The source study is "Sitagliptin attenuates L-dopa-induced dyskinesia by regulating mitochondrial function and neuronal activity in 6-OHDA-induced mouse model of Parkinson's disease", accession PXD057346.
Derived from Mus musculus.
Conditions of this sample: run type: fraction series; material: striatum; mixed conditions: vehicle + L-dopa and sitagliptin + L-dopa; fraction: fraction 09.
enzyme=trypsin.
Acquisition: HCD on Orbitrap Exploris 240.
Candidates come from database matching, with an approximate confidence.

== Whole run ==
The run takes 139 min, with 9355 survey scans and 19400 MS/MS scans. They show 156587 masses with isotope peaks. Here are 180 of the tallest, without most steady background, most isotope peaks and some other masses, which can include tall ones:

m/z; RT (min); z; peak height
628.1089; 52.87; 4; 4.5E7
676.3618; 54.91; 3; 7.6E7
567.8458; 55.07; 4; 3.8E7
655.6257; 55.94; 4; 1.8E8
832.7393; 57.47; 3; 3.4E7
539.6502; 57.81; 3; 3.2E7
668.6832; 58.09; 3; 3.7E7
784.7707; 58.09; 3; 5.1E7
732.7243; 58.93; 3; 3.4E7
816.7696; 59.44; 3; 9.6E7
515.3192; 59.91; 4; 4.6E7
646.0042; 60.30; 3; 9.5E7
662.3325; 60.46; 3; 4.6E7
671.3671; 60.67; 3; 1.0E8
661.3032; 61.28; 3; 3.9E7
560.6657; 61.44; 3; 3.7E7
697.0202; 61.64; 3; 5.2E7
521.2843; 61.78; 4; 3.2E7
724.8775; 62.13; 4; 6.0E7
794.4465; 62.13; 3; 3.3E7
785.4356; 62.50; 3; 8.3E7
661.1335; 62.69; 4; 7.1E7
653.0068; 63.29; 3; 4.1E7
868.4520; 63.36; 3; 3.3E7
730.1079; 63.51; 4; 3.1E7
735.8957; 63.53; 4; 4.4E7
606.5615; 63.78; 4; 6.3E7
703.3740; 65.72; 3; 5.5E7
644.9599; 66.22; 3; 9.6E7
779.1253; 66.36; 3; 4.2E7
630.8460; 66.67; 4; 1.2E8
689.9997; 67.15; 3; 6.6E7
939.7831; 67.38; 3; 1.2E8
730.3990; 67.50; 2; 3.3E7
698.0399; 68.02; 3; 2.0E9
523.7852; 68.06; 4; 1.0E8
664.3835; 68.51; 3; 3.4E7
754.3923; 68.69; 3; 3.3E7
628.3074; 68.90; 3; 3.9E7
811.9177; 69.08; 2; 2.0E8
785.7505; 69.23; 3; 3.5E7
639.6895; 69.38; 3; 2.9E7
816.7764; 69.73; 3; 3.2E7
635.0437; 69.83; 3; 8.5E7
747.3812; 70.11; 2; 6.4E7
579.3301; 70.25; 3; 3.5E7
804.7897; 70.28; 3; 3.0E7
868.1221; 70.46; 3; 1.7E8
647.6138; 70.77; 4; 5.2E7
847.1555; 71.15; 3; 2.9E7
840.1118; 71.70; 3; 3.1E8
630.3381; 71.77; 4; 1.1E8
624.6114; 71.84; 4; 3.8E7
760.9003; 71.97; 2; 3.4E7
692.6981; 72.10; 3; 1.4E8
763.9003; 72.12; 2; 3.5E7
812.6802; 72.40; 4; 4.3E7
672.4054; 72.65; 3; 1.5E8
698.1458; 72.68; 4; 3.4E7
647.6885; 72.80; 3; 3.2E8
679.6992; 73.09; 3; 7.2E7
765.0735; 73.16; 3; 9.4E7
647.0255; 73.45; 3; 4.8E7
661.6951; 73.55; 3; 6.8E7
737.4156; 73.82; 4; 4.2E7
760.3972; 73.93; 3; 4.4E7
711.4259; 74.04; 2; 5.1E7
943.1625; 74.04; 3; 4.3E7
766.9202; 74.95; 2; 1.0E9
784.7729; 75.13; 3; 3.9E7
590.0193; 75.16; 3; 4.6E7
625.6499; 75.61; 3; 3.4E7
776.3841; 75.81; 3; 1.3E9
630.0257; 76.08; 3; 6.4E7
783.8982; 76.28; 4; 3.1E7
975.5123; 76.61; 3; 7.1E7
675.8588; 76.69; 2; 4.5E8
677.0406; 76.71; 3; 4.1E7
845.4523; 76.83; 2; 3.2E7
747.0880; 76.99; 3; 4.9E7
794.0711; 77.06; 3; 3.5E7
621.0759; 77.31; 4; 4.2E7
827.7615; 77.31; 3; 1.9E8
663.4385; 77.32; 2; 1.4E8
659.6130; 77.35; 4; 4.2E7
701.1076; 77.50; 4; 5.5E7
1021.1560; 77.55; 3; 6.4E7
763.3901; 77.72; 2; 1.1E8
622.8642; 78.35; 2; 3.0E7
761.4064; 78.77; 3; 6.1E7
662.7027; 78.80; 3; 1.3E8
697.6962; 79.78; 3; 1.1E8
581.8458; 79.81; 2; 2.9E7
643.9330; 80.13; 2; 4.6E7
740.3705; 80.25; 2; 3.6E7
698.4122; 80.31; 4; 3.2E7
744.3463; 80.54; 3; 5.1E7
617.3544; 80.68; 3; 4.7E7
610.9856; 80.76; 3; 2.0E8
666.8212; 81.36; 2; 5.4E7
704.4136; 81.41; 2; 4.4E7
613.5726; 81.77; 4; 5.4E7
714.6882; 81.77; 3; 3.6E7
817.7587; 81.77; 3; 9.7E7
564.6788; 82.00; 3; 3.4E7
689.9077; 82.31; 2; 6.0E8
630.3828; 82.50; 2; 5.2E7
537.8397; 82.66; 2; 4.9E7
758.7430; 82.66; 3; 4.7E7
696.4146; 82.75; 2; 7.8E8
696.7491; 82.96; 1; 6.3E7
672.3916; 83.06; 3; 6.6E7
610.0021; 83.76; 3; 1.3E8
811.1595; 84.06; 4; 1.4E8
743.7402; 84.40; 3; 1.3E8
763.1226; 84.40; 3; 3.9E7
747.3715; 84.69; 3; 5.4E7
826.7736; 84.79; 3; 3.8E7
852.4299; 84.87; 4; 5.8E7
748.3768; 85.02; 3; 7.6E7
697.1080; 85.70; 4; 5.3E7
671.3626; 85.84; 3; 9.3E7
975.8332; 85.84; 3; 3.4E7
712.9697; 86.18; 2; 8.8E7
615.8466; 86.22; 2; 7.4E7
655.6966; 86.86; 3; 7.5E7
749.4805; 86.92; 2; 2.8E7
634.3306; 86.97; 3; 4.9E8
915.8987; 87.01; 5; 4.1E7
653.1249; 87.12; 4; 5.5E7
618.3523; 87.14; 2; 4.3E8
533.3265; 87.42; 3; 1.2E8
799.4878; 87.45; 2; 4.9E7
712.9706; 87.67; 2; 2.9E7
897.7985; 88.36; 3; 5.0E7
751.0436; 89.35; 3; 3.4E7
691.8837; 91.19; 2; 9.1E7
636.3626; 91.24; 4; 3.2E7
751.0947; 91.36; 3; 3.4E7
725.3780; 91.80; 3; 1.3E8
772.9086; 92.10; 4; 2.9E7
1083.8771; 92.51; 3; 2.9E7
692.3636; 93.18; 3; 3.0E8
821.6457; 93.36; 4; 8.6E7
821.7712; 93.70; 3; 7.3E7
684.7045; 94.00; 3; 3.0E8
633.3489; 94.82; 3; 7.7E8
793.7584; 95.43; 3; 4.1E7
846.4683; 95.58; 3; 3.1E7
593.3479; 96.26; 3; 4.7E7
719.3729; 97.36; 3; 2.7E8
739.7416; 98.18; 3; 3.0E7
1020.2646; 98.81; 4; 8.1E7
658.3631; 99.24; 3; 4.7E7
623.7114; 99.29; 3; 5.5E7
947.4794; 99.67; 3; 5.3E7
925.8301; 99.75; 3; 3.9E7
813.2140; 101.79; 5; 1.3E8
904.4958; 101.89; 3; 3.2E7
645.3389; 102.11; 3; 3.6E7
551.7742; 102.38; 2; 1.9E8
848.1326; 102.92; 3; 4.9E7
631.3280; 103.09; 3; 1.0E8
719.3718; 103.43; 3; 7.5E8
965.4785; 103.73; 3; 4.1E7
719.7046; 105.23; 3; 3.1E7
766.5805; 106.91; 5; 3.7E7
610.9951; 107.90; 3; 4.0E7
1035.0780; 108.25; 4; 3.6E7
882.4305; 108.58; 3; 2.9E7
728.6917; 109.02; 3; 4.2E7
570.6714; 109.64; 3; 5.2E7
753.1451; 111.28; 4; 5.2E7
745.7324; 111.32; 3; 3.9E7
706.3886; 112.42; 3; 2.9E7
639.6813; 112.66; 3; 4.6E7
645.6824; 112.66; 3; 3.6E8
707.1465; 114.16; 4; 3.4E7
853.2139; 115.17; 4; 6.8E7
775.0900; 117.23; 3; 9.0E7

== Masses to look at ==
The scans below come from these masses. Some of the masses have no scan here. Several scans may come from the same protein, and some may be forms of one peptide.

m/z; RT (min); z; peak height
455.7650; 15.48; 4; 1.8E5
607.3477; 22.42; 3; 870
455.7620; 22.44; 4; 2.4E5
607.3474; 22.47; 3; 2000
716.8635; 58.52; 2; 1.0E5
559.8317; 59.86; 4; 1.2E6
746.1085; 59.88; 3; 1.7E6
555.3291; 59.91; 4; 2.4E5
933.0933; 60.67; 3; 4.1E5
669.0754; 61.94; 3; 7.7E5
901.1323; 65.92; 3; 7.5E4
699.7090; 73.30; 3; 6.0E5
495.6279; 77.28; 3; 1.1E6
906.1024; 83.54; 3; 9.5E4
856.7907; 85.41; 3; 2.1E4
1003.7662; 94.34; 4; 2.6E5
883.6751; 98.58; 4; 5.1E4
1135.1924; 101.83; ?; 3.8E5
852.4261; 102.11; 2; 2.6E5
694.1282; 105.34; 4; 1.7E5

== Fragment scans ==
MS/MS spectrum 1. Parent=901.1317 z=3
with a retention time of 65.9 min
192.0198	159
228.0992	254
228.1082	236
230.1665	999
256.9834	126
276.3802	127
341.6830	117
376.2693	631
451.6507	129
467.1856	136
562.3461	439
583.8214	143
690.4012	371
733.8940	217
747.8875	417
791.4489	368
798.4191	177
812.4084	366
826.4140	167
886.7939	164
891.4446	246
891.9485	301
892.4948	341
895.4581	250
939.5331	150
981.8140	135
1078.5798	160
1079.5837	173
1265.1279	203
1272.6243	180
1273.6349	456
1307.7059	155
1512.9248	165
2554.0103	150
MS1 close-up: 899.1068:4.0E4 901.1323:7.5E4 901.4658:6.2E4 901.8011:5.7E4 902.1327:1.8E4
Potential peptides:
1) [TMT6plex]-GSGGSFSK[TMT6plex]AQEEWTTGAWK[TMT6plex] (0.90)
From: Secretory carrier-associated membrane protein 5 (Scamp5, Q9JKD3)
Ions assigned:
ion	m/z
tag ion	230.1665
y1	376.2693
y2	562.3461
b11 2+	747.8875
y4	690.4012
y5	791.4489
b12 2+	812.4084
y6	892.4948
p-NH3 3+	895.4581
y7 isotope	1079.5837
y7	1078.5798
b8 2+	583.8214

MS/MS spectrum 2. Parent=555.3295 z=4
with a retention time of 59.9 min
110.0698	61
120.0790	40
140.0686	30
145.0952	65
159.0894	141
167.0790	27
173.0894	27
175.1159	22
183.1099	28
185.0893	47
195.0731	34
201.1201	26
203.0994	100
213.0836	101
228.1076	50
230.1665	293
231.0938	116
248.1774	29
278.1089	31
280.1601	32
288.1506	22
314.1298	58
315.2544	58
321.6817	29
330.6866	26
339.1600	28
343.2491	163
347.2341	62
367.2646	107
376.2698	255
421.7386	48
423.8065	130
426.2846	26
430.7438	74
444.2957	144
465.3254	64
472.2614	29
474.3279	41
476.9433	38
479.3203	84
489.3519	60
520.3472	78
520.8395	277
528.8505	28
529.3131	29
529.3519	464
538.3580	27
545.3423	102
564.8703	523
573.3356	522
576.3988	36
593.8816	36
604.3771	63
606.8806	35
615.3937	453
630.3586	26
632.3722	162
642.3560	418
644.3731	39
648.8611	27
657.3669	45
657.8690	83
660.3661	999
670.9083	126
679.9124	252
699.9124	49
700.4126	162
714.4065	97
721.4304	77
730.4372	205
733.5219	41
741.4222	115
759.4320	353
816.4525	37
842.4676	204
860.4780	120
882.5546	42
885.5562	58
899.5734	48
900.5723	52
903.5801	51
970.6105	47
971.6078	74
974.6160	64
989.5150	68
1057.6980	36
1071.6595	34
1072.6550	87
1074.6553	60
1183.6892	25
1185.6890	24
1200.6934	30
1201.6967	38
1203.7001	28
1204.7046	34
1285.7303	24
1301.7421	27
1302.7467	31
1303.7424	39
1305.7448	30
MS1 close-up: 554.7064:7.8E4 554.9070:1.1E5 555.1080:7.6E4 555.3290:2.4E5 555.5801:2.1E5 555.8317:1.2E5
Potential peptides: no reliable match

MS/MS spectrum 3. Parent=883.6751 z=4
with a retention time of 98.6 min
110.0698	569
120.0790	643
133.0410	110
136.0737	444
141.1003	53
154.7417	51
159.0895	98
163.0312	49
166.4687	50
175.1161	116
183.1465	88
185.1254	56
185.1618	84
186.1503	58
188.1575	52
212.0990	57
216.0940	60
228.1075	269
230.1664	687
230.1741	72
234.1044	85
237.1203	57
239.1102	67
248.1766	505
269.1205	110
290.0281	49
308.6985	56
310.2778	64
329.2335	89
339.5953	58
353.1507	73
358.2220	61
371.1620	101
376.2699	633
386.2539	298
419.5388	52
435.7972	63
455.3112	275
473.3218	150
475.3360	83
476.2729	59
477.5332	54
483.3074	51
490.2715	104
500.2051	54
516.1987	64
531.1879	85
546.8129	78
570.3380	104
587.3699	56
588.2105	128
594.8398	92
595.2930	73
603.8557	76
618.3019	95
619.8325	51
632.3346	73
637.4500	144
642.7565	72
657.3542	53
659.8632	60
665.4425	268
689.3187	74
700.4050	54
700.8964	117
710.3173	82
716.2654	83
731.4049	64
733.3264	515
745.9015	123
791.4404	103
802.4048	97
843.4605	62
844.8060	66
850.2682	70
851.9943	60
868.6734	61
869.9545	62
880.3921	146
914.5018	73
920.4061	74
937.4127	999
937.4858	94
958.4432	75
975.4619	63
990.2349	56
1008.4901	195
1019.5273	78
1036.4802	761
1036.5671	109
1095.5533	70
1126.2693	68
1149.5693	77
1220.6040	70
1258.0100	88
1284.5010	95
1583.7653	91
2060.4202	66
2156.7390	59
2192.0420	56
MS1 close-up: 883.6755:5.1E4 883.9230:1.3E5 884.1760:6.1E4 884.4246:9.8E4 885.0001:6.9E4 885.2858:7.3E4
Potential peptides:
1) [TMT6plex]-VC[Carbamidomethyl]EDFGVIATFDPK[TMT6plex]PIPGNWNGAGC[Carbamidomethyl]HTN (0.99)
From: Glutamine synthetase (Glul, P15105)
Ions assigned:
ion	m/z
b6	937.4127
b7	1036.4802
tag ion	230.1664
imm(F)	120.0790
imm(H)	110.0698
b4	733.3264
internal-PK[TMT6plex]PI	665.4425
a7	1008.4901
b5	880.3921
y5	588.2105
internal-PGN	269.1205
imm(C(cam))	133.0410
internal-DPK[TMT6plex]	570.3380
y3	371.1620
imm(W)	159.0895
y12	1284.5010
b3	618.3019
b1	329.2335
y4	531.1879
y2	234.1044
y7	716.2654
b14 2+	1019.5273
b8	1149.5693
y3-H2O	353.1507
y12 2+	642.7565
b9	1220.6040
y2-H2O	216.0940

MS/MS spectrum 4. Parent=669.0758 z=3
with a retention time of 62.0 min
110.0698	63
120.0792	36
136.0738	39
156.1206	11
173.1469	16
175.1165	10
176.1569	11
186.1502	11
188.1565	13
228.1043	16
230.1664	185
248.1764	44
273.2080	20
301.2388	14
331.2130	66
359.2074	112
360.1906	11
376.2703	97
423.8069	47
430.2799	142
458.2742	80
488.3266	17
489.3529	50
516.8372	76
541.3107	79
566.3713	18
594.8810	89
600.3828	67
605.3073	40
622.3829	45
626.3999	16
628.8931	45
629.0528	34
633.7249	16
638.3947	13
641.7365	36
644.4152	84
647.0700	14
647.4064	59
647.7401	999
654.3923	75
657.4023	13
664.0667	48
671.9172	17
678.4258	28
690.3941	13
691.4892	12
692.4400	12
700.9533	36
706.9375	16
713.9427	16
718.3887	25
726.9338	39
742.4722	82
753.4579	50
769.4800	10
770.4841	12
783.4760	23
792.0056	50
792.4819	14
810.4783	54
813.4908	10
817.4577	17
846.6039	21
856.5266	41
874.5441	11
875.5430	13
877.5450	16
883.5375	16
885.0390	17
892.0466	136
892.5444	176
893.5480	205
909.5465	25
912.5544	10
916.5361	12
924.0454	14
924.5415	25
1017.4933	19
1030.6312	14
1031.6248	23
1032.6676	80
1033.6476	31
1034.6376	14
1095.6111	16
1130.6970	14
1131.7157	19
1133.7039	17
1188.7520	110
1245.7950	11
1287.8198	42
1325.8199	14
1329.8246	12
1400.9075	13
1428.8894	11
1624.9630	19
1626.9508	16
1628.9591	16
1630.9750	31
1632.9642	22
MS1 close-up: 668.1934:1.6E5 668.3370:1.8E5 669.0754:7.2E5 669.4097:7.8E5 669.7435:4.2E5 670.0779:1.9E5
Potential peptides:
1) [TMT6plex]-EVM[Oxidation]IVGVGEK[TMT6plex]IK[TMT6plex] (0.99)
From: ATP synthase F(1) complex subunit gamma, mitochondrial (Atp5f1c, Q91VR2)
Ions assigned:
ion	m/z
p-CH4SO 3+	647.7401
tag ion	230.1664
a2	430.2799
b1	359.2074
y7	1188.7520
y1	376.2703
y7 2+	594.8810
y8 2+	644.4152
y5	1032.6676
b2	458.2742
b3-CH4SO	541.3107
y5 2+	516.8372
b4-CH4SO	654.3923
internal-EK[TMT6plex]I	600.3828
a1	331.2130
b6-CH4SO	810.4783
y2	489.3529
b5-CH4SO	753.4579
y3 2+	423.8069
y8	1287.8198
b3	605.3073
y9 2+	700.9533
b7-CH4SO	909.5465
b4	718.3887
y3	846.6039
y6 2+	566.3713
b5	817.4577
y4 2+	488.3266
b9-CH4SO	1095.6111
internal-GEK[TMT6plex]I	657.4023
a4	690.3941
y9	1400.9075
y9-NH3 2+	692.4400
internal-VM[Oxidation]I	360.1906

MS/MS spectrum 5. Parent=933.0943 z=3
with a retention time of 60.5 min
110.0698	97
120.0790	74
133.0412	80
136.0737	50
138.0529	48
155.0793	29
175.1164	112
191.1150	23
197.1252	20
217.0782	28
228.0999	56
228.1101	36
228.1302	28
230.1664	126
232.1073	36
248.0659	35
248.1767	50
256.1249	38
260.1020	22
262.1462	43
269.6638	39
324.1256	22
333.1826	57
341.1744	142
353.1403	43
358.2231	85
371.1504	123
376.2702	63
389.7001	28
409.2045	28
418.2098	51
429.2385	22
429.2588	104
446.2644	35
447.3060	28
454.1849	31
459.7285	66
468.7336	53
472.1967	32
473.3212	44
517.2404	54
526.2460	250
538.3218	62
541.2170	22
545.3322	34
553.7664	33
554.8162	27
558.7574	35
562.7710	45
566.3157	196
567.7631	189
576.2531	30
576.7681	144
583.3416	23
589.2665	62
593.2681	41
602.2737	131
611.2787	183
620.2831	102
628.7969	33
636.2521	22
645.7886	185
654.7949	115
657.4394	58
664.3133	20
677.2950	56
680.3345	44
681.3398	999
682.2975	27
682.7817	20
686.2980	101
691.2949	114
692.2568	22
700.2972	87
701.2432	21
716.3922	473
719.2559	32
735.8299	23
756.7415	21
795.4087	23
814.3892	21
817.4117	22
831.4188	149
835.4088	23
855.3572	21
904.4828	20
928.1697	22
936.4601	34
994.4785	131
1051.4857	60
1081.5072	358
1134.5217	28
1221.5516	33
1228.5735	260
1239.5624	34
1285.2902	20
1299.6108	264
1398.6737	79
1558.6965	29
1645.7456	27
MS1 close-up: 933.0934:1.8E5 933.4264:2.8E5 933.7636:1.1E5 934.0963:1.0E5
Potential peptides:
1) [TMT6plex]-QAHDPGTDTSC[Carbamidomethyl]VAFSYDGNVLASR (0.99)
From: WD repeat-containing protein 70 (Wdr70, Q3TWF6)
Ions assigned:
ion	m/z
b4	681.3398
y7	716.3922
y10	1081.5072
y12	1299.6108
y11	1228.5735
b8 2+	526.2460
b3	566.3157
b9-H2O 2+	567.7631
b10-H2O 2+	611.2787
y8	831.4188
b9 2+	576.7681
b4 2+	341.1744
y9	994.4785
tag ion	230.1664
internal-DPGT	371.1504
b11-H2O 2+	691.2949
y1	175.1164
b2	429.2588
b10 2+	620.2831
imm(H)	110.0698
b11 2+	700.2972
b1	358.2231
imm(C(cam))	133.0412
y13	1398.6737
imm(F)	120.0790
b7-H2O 2+	459.7285
a3	538.3218
b8	1051.4857
y3	333.1826
b8-H2O 2+	517.2404
b7 2+	468.7336
b6 2+	418.2098
imm(Y)	136.0737
y2	262.1462
internal-PGT	256.1249
internal-C[Carbamidomethyl]V-CO	232.1073
internal-SC[Carbamidomethyl]	248.0659
y4	446.2644
b7	936.4601
y5	545.3322
b10	1239.5624
b10-H2O	1221.5516
internal-PGTDT	472.1967
internal-PG	155.0793
y14	1558.6965
b6-H2O 2+	409.2045
b5 2+	389.7001
b9-H2O	1134.5217
internal-TD	217.0782
y15	1645.7456
b6	835.4088
internal-AHD	324.1256
internal-C[Carbamidomethyl]V	260.1020
y4-NH3	429.2385
y8-NH3	814.3892
b4-NH3	664.3133

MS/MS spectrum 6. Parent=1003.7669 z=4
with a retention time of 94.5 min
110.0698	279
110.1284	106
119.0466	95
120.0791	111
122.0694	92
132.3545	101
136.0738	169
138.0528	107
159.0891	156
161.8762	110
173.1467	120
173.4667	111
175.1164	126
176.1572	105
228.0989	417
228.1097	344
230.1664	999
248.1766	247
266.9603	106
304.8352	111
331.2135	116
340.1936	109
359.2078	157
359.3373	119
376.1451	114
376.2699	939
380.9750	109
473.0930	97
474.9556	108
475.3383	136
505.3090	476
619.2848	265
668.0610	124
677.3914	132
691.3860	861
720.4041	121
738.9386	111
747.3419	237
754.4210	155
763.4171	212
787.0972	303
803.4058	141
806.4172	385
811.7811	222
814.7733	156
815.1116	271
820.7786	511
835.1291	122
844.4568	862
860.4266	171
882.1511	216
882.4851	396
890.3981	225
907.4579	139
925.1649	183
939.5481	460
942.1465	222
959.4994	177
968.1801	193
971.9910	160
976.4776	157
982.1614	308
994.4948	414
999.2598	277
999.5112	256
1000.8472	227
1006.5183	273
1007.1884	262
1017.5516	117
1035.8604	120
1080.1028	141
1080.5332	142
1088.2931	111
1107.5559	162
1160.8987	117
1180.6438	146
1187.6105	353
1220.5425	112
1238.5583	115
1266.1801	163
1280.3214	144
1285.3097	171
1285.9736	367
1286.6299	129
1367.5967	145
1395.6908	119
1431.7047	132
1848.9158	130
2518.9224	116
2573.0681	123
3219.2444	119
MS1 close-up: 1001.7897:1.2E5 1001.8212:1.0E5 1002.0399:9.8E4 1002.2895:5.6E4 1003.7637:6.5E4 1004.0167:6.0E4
Potential peptides:
1) [TMT6plex]-EMEQLVLDK[TMT6plex]K[TMT6plex]QEEATALEEDSTDWEK[TMT6plex] selected as M+1 (0.99)
From: Synapse-associated protein 1 (Syap1, Q9D5V6)
Ions assigned:
ion	m/z
tag ion	230.1664
y1	376.2699
b16 3+	844.4568
y3	691.3860
b15 3+	820.7786
y2	505.3090
y6	994.4948
b17 3+ isotope	882.4851
y4	806.4172
b14 3+	787.0972
p-NH3 4+	999.2598
b20 3+	1006.5183
b3	619.2848
p-NH3 4+ isotope	999.5112
b4	747.3419
y18 3+	942.1465
b17 3+	882.1511
b13 3+	763.4171
b19 3+	968.1801
b18 3+	925.1649
b6	959.4994
b5	860.4266
b16 2+	1266.1801
b23 3+	1107.5559
y6-H2O	976.4776
b1	359.2078
imm(W)	159.0891
y9	1367.5967
b12 2+	1080.1028
y5	907.4579
b11 3+	677.3914
b12 3+	720.4041
a1	331.2135
y8	1238.5583
y8-H2O	1220.5425

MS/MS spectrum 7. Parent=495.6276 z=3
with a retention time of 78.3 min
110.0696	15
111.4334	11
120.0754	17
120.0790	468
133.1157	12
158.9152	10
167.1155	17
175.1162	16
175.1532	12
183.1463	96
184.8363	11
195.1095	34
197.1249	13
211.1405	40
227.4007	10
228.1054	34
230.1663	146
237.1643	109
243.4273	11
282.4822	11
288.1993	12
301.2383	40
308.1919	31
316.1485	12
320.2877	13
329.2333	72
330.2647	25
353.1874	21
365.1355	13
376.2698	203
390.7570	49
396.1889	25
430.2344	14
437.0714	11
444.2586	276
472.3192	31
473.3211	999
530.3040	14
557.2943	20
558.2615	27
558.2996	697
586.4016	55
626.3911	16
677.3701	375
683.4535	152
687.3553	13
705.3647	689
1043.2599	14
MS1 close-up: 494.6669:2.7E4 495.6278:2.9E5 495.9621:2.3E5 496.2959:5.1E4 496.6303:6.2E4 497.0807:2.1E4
Potential peptides:
1) [TMT6plex]-VN[Deamidated]NFPPLPK[TMT6plex] (0.98)
From: Secretory carrier-associated membrane protein 5 (Scamp5, Q9JKD3)
Ions assigned:
ion	m/z
y2	473.3211
b3	558.2996
b4	705.3647
imm(F)	120.0790
a4	677.3701
b2	444.2586
y1	376.2698
y4	683.4535
tag ion	230.1663
y2 2+	237.1643
internal-PL-CO	183.1463
b1	329.2333
y3	586.4016
y5 2+	390.7570
a1	301.2383
internal-PL	211.1405
internal-PP	195.1095
internal-PPL	308.1919
internal-PP-CO	167.1155
a3	530.3040
b4-H2O	687.3553

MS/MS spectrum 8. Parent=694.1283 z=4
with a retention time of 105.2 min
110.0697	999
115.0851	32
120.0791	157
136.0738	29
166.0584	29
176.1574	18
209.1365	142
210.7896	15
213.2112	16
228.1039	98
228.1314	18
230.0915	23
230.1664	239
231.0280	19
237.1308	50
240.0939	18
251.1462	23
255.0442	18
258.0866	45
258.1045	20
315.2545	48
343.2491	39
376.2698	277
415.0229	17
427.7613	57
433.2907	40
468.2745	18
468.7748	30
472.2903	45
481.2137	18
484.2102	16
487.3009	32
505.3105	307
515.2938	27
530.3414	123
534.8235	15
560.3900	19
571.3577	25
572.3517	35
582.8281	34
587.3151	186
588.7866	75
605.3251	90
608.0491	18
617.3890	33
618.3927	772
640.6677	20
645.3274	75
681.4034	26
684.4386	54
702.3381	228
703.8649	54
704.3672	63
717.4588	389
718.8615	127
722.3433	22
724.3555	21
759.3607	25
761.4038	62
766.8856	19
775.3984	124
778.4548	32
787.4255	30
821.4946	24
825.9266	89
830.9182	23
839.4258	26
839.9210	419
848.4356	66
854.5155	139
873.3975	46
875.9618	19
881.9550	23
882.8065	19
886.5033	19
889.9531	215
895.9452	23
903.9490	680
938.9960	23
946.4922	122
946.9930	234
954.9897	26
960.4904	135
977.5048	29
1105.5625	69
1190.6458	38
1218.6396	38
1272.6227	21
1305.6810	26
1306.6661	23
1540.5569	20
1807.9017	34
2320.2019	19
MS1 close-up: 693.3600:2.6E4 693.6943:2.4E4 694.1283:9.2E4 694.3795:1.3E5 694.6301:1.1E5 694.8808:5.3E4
Potential peptides:
1) [TMT6plex]-IEDN[Deamidated]GNFRLFLEQIHVLEK[TMT6plex] (0.99)
From: Major urinary protein 2 (Mup2, P11589)
Ions assigned:
ion	m/z
imm(H)	110.0697
y3	618.3927
b13 2+	903.9490
b12 2+	839.9210
y4	717.4588
y2	505.3105
y1	376.2698
tag ion	230.1664
b4	702.3381
b3	587.3151
imm(F)	120.0791
internal-HV-CO	209.1365
y5	854.5155
b14 2+	960.4904
b10 2+	718.8615
b11 2+	775.3984
b9 2+	645.3274
b8 2+	588.7866
y5 2+	427.7613
internal-HV	237.1308
a1	315.2545
b6	873.3975
b2	472.2903
b1	343.2491
y2-H2O	487.3009
b5	759.3607
internal-IH	251.1462
b12-H2O 2+	830.9182
b9-NH3	1272.6227
internal-EQ	258.1045
b11-NH3 2+	766.8856
internal-EQ-H2O	240.0939

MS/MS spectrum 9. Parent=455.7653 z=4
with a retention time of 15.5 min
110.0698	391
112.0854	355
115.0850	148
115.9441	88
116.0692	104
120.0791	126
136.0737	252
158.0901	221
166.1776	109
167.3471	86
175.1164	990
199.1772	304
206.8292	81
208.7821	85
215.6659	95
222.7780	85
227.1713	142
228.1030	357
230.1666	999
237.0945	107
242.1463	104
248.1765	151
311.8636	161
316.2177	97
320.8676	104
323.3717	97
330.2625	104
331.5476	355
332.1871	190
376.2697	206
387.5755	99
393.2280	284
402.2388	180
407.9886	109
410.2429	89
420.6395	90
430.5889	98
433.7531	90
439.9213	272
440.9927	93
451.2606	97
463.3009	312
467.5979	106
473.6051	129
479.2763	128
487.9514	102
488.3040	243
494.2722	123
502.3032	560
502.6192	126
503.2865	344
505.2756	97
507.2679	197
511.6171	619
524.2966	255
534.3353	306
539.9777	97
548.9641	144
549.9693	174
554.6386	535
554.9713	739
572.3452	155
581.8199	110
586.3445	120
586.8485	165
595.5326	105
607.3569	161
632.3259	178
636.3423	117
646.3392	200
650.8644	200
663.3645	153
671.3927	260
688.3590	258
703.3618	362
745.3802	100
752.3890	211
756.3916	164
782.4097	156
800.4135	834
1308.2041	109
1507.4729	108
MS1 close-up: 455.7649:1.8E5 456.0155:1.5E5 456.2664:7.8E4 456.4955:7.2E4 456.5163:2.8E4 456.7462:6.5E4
Potential peptides:
1) [TMT6plex]-YNRK[TMT6plex]PAETNLR (0.99)
From: Glutamine synthetase (Glul, P15105)
Ions assigned:
ion	m/z
tag ion	230.1666
y1	175.1164
y7	800.4135
b9 3+	511.6171
b4-NH3 2+	502.3032
y6	703.3618
imm(R-NH3)	112.0854
y4	503.2865
b1	393.2280
b7 3+	439.9213
imm(Y)	136.0737
y1-NH3	158.0901
b3-NH3	646.3392
b7-NH3 2+	650.8644
b2	507.2679
b3 2+	332.1871
y3	402.2388
y5	632.3259
b6-NH3 2+ isotope	586.8485
y7-H2O	782.4097
b3	663.3645
b8 3+	473.6051
a2	479.2763
b6-NH3 2+	586.3445
p-H2O 4+	451.2606

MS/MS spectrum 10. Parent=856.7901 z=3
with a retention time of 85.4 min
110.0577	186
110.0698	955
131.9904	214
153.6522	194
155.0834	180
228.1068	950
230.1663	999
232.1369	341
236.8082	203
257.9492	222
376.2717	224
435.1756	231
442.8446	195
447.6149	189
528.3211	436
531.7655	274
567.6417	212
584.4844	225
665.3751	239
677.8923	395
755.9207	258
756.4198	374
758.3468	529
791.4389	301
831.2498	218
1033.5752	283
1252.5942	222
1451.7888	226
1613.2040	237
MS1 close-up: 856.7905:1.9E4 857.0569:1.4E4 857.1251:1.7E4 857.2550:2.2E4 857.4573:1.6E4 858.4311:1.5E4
Potential peptides: no reliable match

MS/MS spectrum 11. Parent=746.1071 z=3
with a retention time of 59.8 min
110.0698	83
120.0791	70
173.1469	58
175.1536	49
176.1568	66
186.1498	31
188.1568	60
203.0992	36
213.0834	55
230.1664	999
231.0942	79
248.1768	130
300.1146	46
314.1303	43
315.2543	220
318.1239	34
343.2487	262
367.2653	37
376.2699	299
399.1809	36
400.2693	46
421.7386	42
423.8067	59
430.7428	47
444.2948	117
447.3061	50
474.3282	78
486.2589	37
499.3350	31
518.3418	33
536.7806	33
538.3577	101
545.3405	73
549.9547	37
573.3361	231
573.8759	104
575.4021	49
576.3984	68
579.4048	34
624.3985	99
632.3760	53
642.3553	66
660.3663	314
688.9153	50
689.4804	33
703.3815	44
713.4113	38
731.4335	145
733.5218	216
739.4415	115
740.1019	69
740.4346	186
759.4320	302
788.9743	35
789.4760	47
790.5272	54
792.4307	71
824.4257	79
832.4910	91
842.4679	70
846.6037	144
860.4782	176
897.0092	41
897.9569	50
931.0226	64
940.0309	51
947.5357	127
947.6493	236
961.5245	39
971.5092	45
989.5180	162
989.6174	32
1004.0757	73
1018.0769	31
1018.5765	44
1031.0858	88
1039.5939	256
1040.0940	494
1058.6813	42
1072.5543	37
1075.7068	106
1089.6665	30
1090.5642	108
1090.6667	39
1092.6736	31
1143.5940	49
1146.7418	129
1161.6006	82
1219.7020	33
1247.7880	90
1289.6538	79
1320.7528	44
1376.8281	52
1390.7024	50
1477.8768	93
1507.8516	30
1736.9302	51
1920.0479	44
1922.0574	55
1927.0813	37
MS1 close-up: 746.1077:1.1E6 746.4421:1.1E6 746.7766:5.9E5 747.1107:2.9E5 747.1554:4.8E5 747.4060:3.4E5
Potential peptides:
1) [TMT6plex]-ITESVTETAQTIK[TMT6plex]K[TMT6plex] (0.99)
From: Synapse-associated protein 1 (Syap1, Q9D5V6)
Ions assigned:
ion	m/z
tag ion	230.1664
b4	660.3663
b5	759.4320
y1	376.2699
b1	343.2487
y4	947.6493
b3	573.3361
a1	315.2543
y2	733.5218
p-NH3 3+	740.4346
b6	860.4782
b7	989.5180
a5	731.4335
y3	846.6037
y6	1146.7418
y13 2+	947.5357
b2	444.2948
y9 2+	739.4415
b8	1090.5642
y5	1075.7068
y6 2+	573.8759
y5 2+	538.3577
y7 2+	624.3985
y9	1477.8768
y11 2+	832.4910
y7	1247.7880
b9	1161.6006
b10	1289.6538
internal-TE	231.0942
y4 2+	474.3282
a3	545.3405
b6-H2O	842.4679
p-H2O 3+	740.1019
b4-H2O	642.3553
b13 2+	931.0226
y3 2+	423.8067
internal-TE-H2O	213.0834
a4	632.3760
y8	1376.8281
b11	1390.7024
y8 2+	688.9153
b9-H2O	1143.5940
y10 2+ isotope	789.4760
internal-TES-H2O	300.1146
b7-H2O	971.5092
y5-NH3	1058.6813
y12 2+	897.0092
a7	961.5245
b8-H2O	1072.5543
y2 2+	367.2653
internal-TE-CO	203.0992
y10 2+	788.9743
internal-TES	318.1239

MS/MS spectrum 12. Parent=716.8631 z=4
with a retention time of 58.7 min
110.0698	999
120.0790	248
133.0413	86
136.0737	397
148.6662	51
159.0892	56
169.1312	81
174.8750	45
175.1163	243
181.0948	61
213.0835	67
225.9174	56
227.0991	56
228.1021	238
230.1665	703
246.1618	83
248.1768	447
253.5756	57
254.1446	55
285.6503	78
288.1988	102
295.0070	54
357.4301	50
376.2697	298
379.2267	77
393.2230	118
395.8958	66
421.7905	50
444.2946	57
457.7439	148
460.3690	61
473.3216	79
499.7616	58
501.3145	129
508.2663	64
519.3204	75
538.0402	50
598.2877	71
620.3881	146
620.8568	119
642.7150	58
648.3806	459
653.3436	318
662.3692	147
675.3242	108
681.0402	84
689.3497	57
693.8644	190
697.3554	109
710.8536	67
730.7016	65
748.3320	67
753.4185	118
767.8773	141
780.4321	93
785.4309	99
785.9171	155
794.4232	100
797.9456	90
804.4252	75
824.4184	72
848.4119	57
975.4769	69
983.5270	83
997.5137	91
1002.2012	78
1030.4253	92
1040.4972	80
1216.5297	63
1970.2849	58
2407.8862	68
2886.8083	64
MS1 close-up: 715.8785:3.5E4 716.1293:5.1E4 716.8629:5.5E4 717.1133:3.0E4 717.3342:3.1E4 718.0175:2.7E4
Potential peptides:
1) [TMT6plex]-LTGFHETSNINDFSAGVANRGASIR selected as M+1 (0.90)
From: Glutamine synthetase (Glul, P15105)
Ions assigned:
ion	m/z
imm(H)	110.0698
tag ion	230.1665
b4	648.3806
y13 2+	653.3436
imm(F)	120.0790
y1	175.1163
b6 2+	457.7439
a4	620.3881
y15 2+	767.8773
b3	501.3145
b5 2+	393.2230
y2	288.1988
b5	785.4309
b7-H2O	997.5137
y10-NH3	983.5270
a3	473.3216
y16 2+	824.4184
y19 2+	975.4769
y14 2+	710.8536
b7 2+	508.2663
b2	444.2946

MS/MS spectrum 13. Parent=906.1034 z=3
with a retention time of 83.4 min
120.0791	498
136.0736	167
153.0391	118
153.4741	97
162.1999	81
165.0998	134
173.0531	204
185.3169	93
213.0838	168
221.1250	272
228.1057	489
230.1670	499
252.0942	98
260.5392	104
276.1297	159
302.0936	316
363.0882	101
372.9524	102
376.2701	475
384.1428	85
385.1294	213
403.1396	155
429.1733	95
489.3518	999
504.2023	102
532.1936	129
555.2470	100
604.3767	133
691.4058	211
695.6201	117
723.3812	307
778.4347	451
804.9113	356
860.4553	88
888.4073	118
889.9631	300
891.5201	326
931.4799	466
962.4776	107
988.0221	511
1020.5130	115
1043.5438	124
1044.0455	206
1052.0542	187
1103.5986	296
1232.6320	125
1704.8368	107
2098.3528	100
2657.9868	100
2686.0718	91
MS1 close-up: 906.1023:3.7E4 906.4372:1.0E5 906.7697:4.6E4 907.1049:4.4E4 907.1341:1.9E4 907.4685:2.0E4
Potential peptides:
1) DGETFQLM[Oxidation]GLYGREPDLSSDIK[TMT6plex] (0.99)
From: Major urinary protein 2 (Mup2, P11589) (or a close relative)
Ions assigned:
ion	m/z
y2	489.3518
tag ion	230.1670
imm(F)	120.0791
y1	376.2701
y5	778.4347
y12 2+	804.9113
y6	891.5201
b3	302.0936
y11 2+	723.3812
y14 2+	889.9631
y8	1103.5986
b4-H2O	385.1294
y4	691.4058
b2	173.0531
internal-PD	213.0838
imm(Y)	136.0736
internal-FQ	276.1297
b4	403.1396
y3	604.3767
b5-H2O	532.1936
y9	1232.6320

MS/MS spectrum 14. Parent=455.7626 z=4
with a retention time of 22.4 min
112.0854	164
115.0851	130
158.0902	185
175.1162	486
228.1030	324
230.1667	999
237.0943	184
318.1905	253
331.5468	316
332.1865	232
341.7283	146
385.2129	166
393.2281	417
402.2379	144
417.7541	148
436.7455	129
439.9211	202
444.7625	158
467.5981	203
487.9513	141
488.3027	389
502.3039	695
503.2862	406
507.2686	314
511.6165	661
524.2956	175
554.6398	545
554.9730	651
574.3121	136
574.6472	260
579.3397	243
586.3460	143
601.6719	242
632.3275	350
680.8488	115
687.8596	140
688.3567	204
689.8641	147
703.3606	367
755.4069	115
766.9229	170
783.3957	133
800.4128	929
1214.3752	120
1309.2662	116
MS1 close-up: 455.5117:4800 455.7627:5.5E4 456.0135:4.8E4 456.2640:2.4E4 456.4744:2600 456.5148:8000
Same precursor as scan 9, but 7 min later. Shared peaks include that scan's b7 3+, b9 3+, y1, y3, y4, y5, y6 and y7.
Potential peptides:
1) [TMT6plex]-YNRK[TMT6plex]PAETNLR (0.99)
From: Glutamine synthetase (Glul, P15105)
Ions assigned:
ion	m/z
tag ion	230.1667
y7	800.4128
b4-NH3 2+	502.3039
b9 3+	511.6165
y1	175.1162
b1	393.2281
y4	503.2862
y6	703.3606
y5	632.3275
b2	507.2686
y8 2+	579.3397
b3 2+	332.1865
b7 3+	439.9211
y1-NH3	158.0902
b9 2+	766.9229
y3-NH3	385.2129
imm(R-NH3)	112.0854
y3	402.2379
b6-NH3 2+	586.3460

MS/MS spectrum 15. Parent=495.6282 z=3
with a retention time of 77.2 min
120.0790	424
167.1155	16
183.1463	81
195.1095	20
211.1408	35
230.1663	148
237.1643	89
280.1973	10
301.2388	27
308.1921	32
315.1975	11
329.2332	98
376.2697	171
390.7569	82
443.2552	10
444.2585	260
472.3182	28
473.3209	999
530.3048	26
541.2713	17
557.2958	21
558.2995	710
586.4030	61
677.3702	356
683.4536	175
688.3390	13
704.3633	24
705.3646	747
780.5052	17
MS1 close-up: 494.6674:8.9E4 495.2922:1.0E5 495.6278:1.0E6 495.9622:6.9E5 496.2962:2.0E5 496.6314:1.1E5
Same precursor as scan 7. The peaks in common include that scan's b3, b4, y1, y2, y2 2+, y3, y4 and y5 2+.
Potential peptides:
1) [TMT6plex]-VN[Deamidated]NFPPLPK[TMT6plex] (0.98)
From: Secretory carrier-associated membrane protein 5 (Scamp5, Q9JKD3)
Ions assigned:
ion	m/z
y2	473.3209
b4	705.3646
b3	558.2995
imm(F)	120.0790
a4	677.3702
b2	444.2585
y4	683.4536
y1	376.2697
tag ion	230.1663
b1	329.2332
y2 2+	237.1643
y5 2+	390.7569
internal-PL-CO	183.1463
y3	586.4030
internal-PL	211.1408
internal-PPL	308.1921
a1	301.2388
a3	530.3048
internal-PP	195.1095
b3-NH3	541.2713
y5	780.5052
internal-PP-CO	167.1155
b4-NH3	688.3390

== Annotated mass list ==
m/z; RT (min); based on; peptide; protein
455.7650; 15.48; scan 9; [TMT6plex]-YNRK[TMT6plex]PAETNLR; Glul
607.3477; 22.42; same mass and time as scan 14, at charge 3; [TMT6plex]-YNRK[TMT6plex]PAETNLR; Glul
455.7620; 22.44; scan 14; [TMT6plex]-YNRK[TMT6plex]PAETNLR; Glul
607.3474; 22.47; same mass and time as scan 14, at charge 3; [TMT6plex]-YNRK[TMT6plex]PAETNLR; Glul
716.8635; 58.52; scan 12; [TMT6plex]-LTGFHETSNINDFSAGVANRGASIR selected as M+1; Glul
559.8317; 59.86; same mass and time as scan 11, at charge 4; [TMT6plex]-ITESVTETAQTIK[TMT6plex]K[TMT6plex]; Syap1
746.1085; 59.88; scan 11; [TMT6plex]-ITESVTETAQTIK[TMT6plex]K[TMT6plex]; Syap1
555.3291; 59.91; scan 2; unlabelled; -
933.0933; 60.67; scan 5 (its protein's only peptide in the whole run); [TMT6plex]-QAHDPGTDTSC[Carbamidomethyl]VAFSYDGNVLASR; Wdr70 (rests on one peptide)
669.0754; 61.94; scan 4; [TMT6plex]-EVM[Oxidation]IVGVGEK[TMT6plex]IK[TMT6plex]; Atp5f1c
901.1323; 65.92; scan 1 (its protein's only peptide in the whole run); [TMT6plex]-GSGGSFSK[TMT6plex]AQEEWTTGAWK[TMT6plex]; Scamp5 (rests on one peptide)
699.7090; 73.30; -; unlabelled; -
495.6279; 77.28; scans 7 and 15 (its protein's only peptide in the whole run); [TMT6plex]-VN[Deamidated]NFPPLPK[TMT6plex]; Scamp5 (rests on one peptide)
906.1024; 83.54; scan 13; DGETFQLM[Oxidation]GLYGREPDLSSDIK[TMT6plex]; Mup2 (or a close relative)
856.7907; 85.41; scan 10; unlabelled; -
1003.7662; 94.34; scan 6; [TMT6plex]-EMEQLVLDK[TMT6plex]K[TMT6plex]QEEATALEEDSTDWEK[TMT6plex] selected as M+1; Syap1
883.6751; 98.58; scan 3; [TMT6plex]-VC[Carbamidomethyl]EDFGVIATFDPK[TMT6plex]PIPGNWNGAGC[Carbamidomethyl]HTN; Glul
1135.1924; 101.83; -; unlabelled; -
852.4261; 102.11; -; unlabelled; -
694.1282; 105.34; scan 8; [TMT6plex]-IEDN[Deamidated]GNFRLFLEQIHVLEK[TMT6plex]; Mup2

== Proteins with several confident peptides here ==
- Scans 1, 7 and 15: 2 peptides of Secretory carrier-associated membrane protein 5 (Scamp5, Q9JKD3). These scans cover residues 5-13 and 178-196 of its 235 residues.
- Scans 3, 9, 12 and 14: 3 peptides of Glutamine synthetase (Glul, P15105). These scans cover residues 104-114, 228-255 and 300-324 of its 373 residues.
- Scans 6 and 11: 2 peptides of Synapse-associated protein 1 (Syap1, Q9D5V6). These scans cover residues 86-99 and 307-332 of its 365 residues.
- Scans 8 and 13: 2 peptides of Major urinary protein 2 (Mup2, P11589). These scans cover residues 50-68 and 128-149 of its 180 residues. 1 of the peptides could also come from a close relative.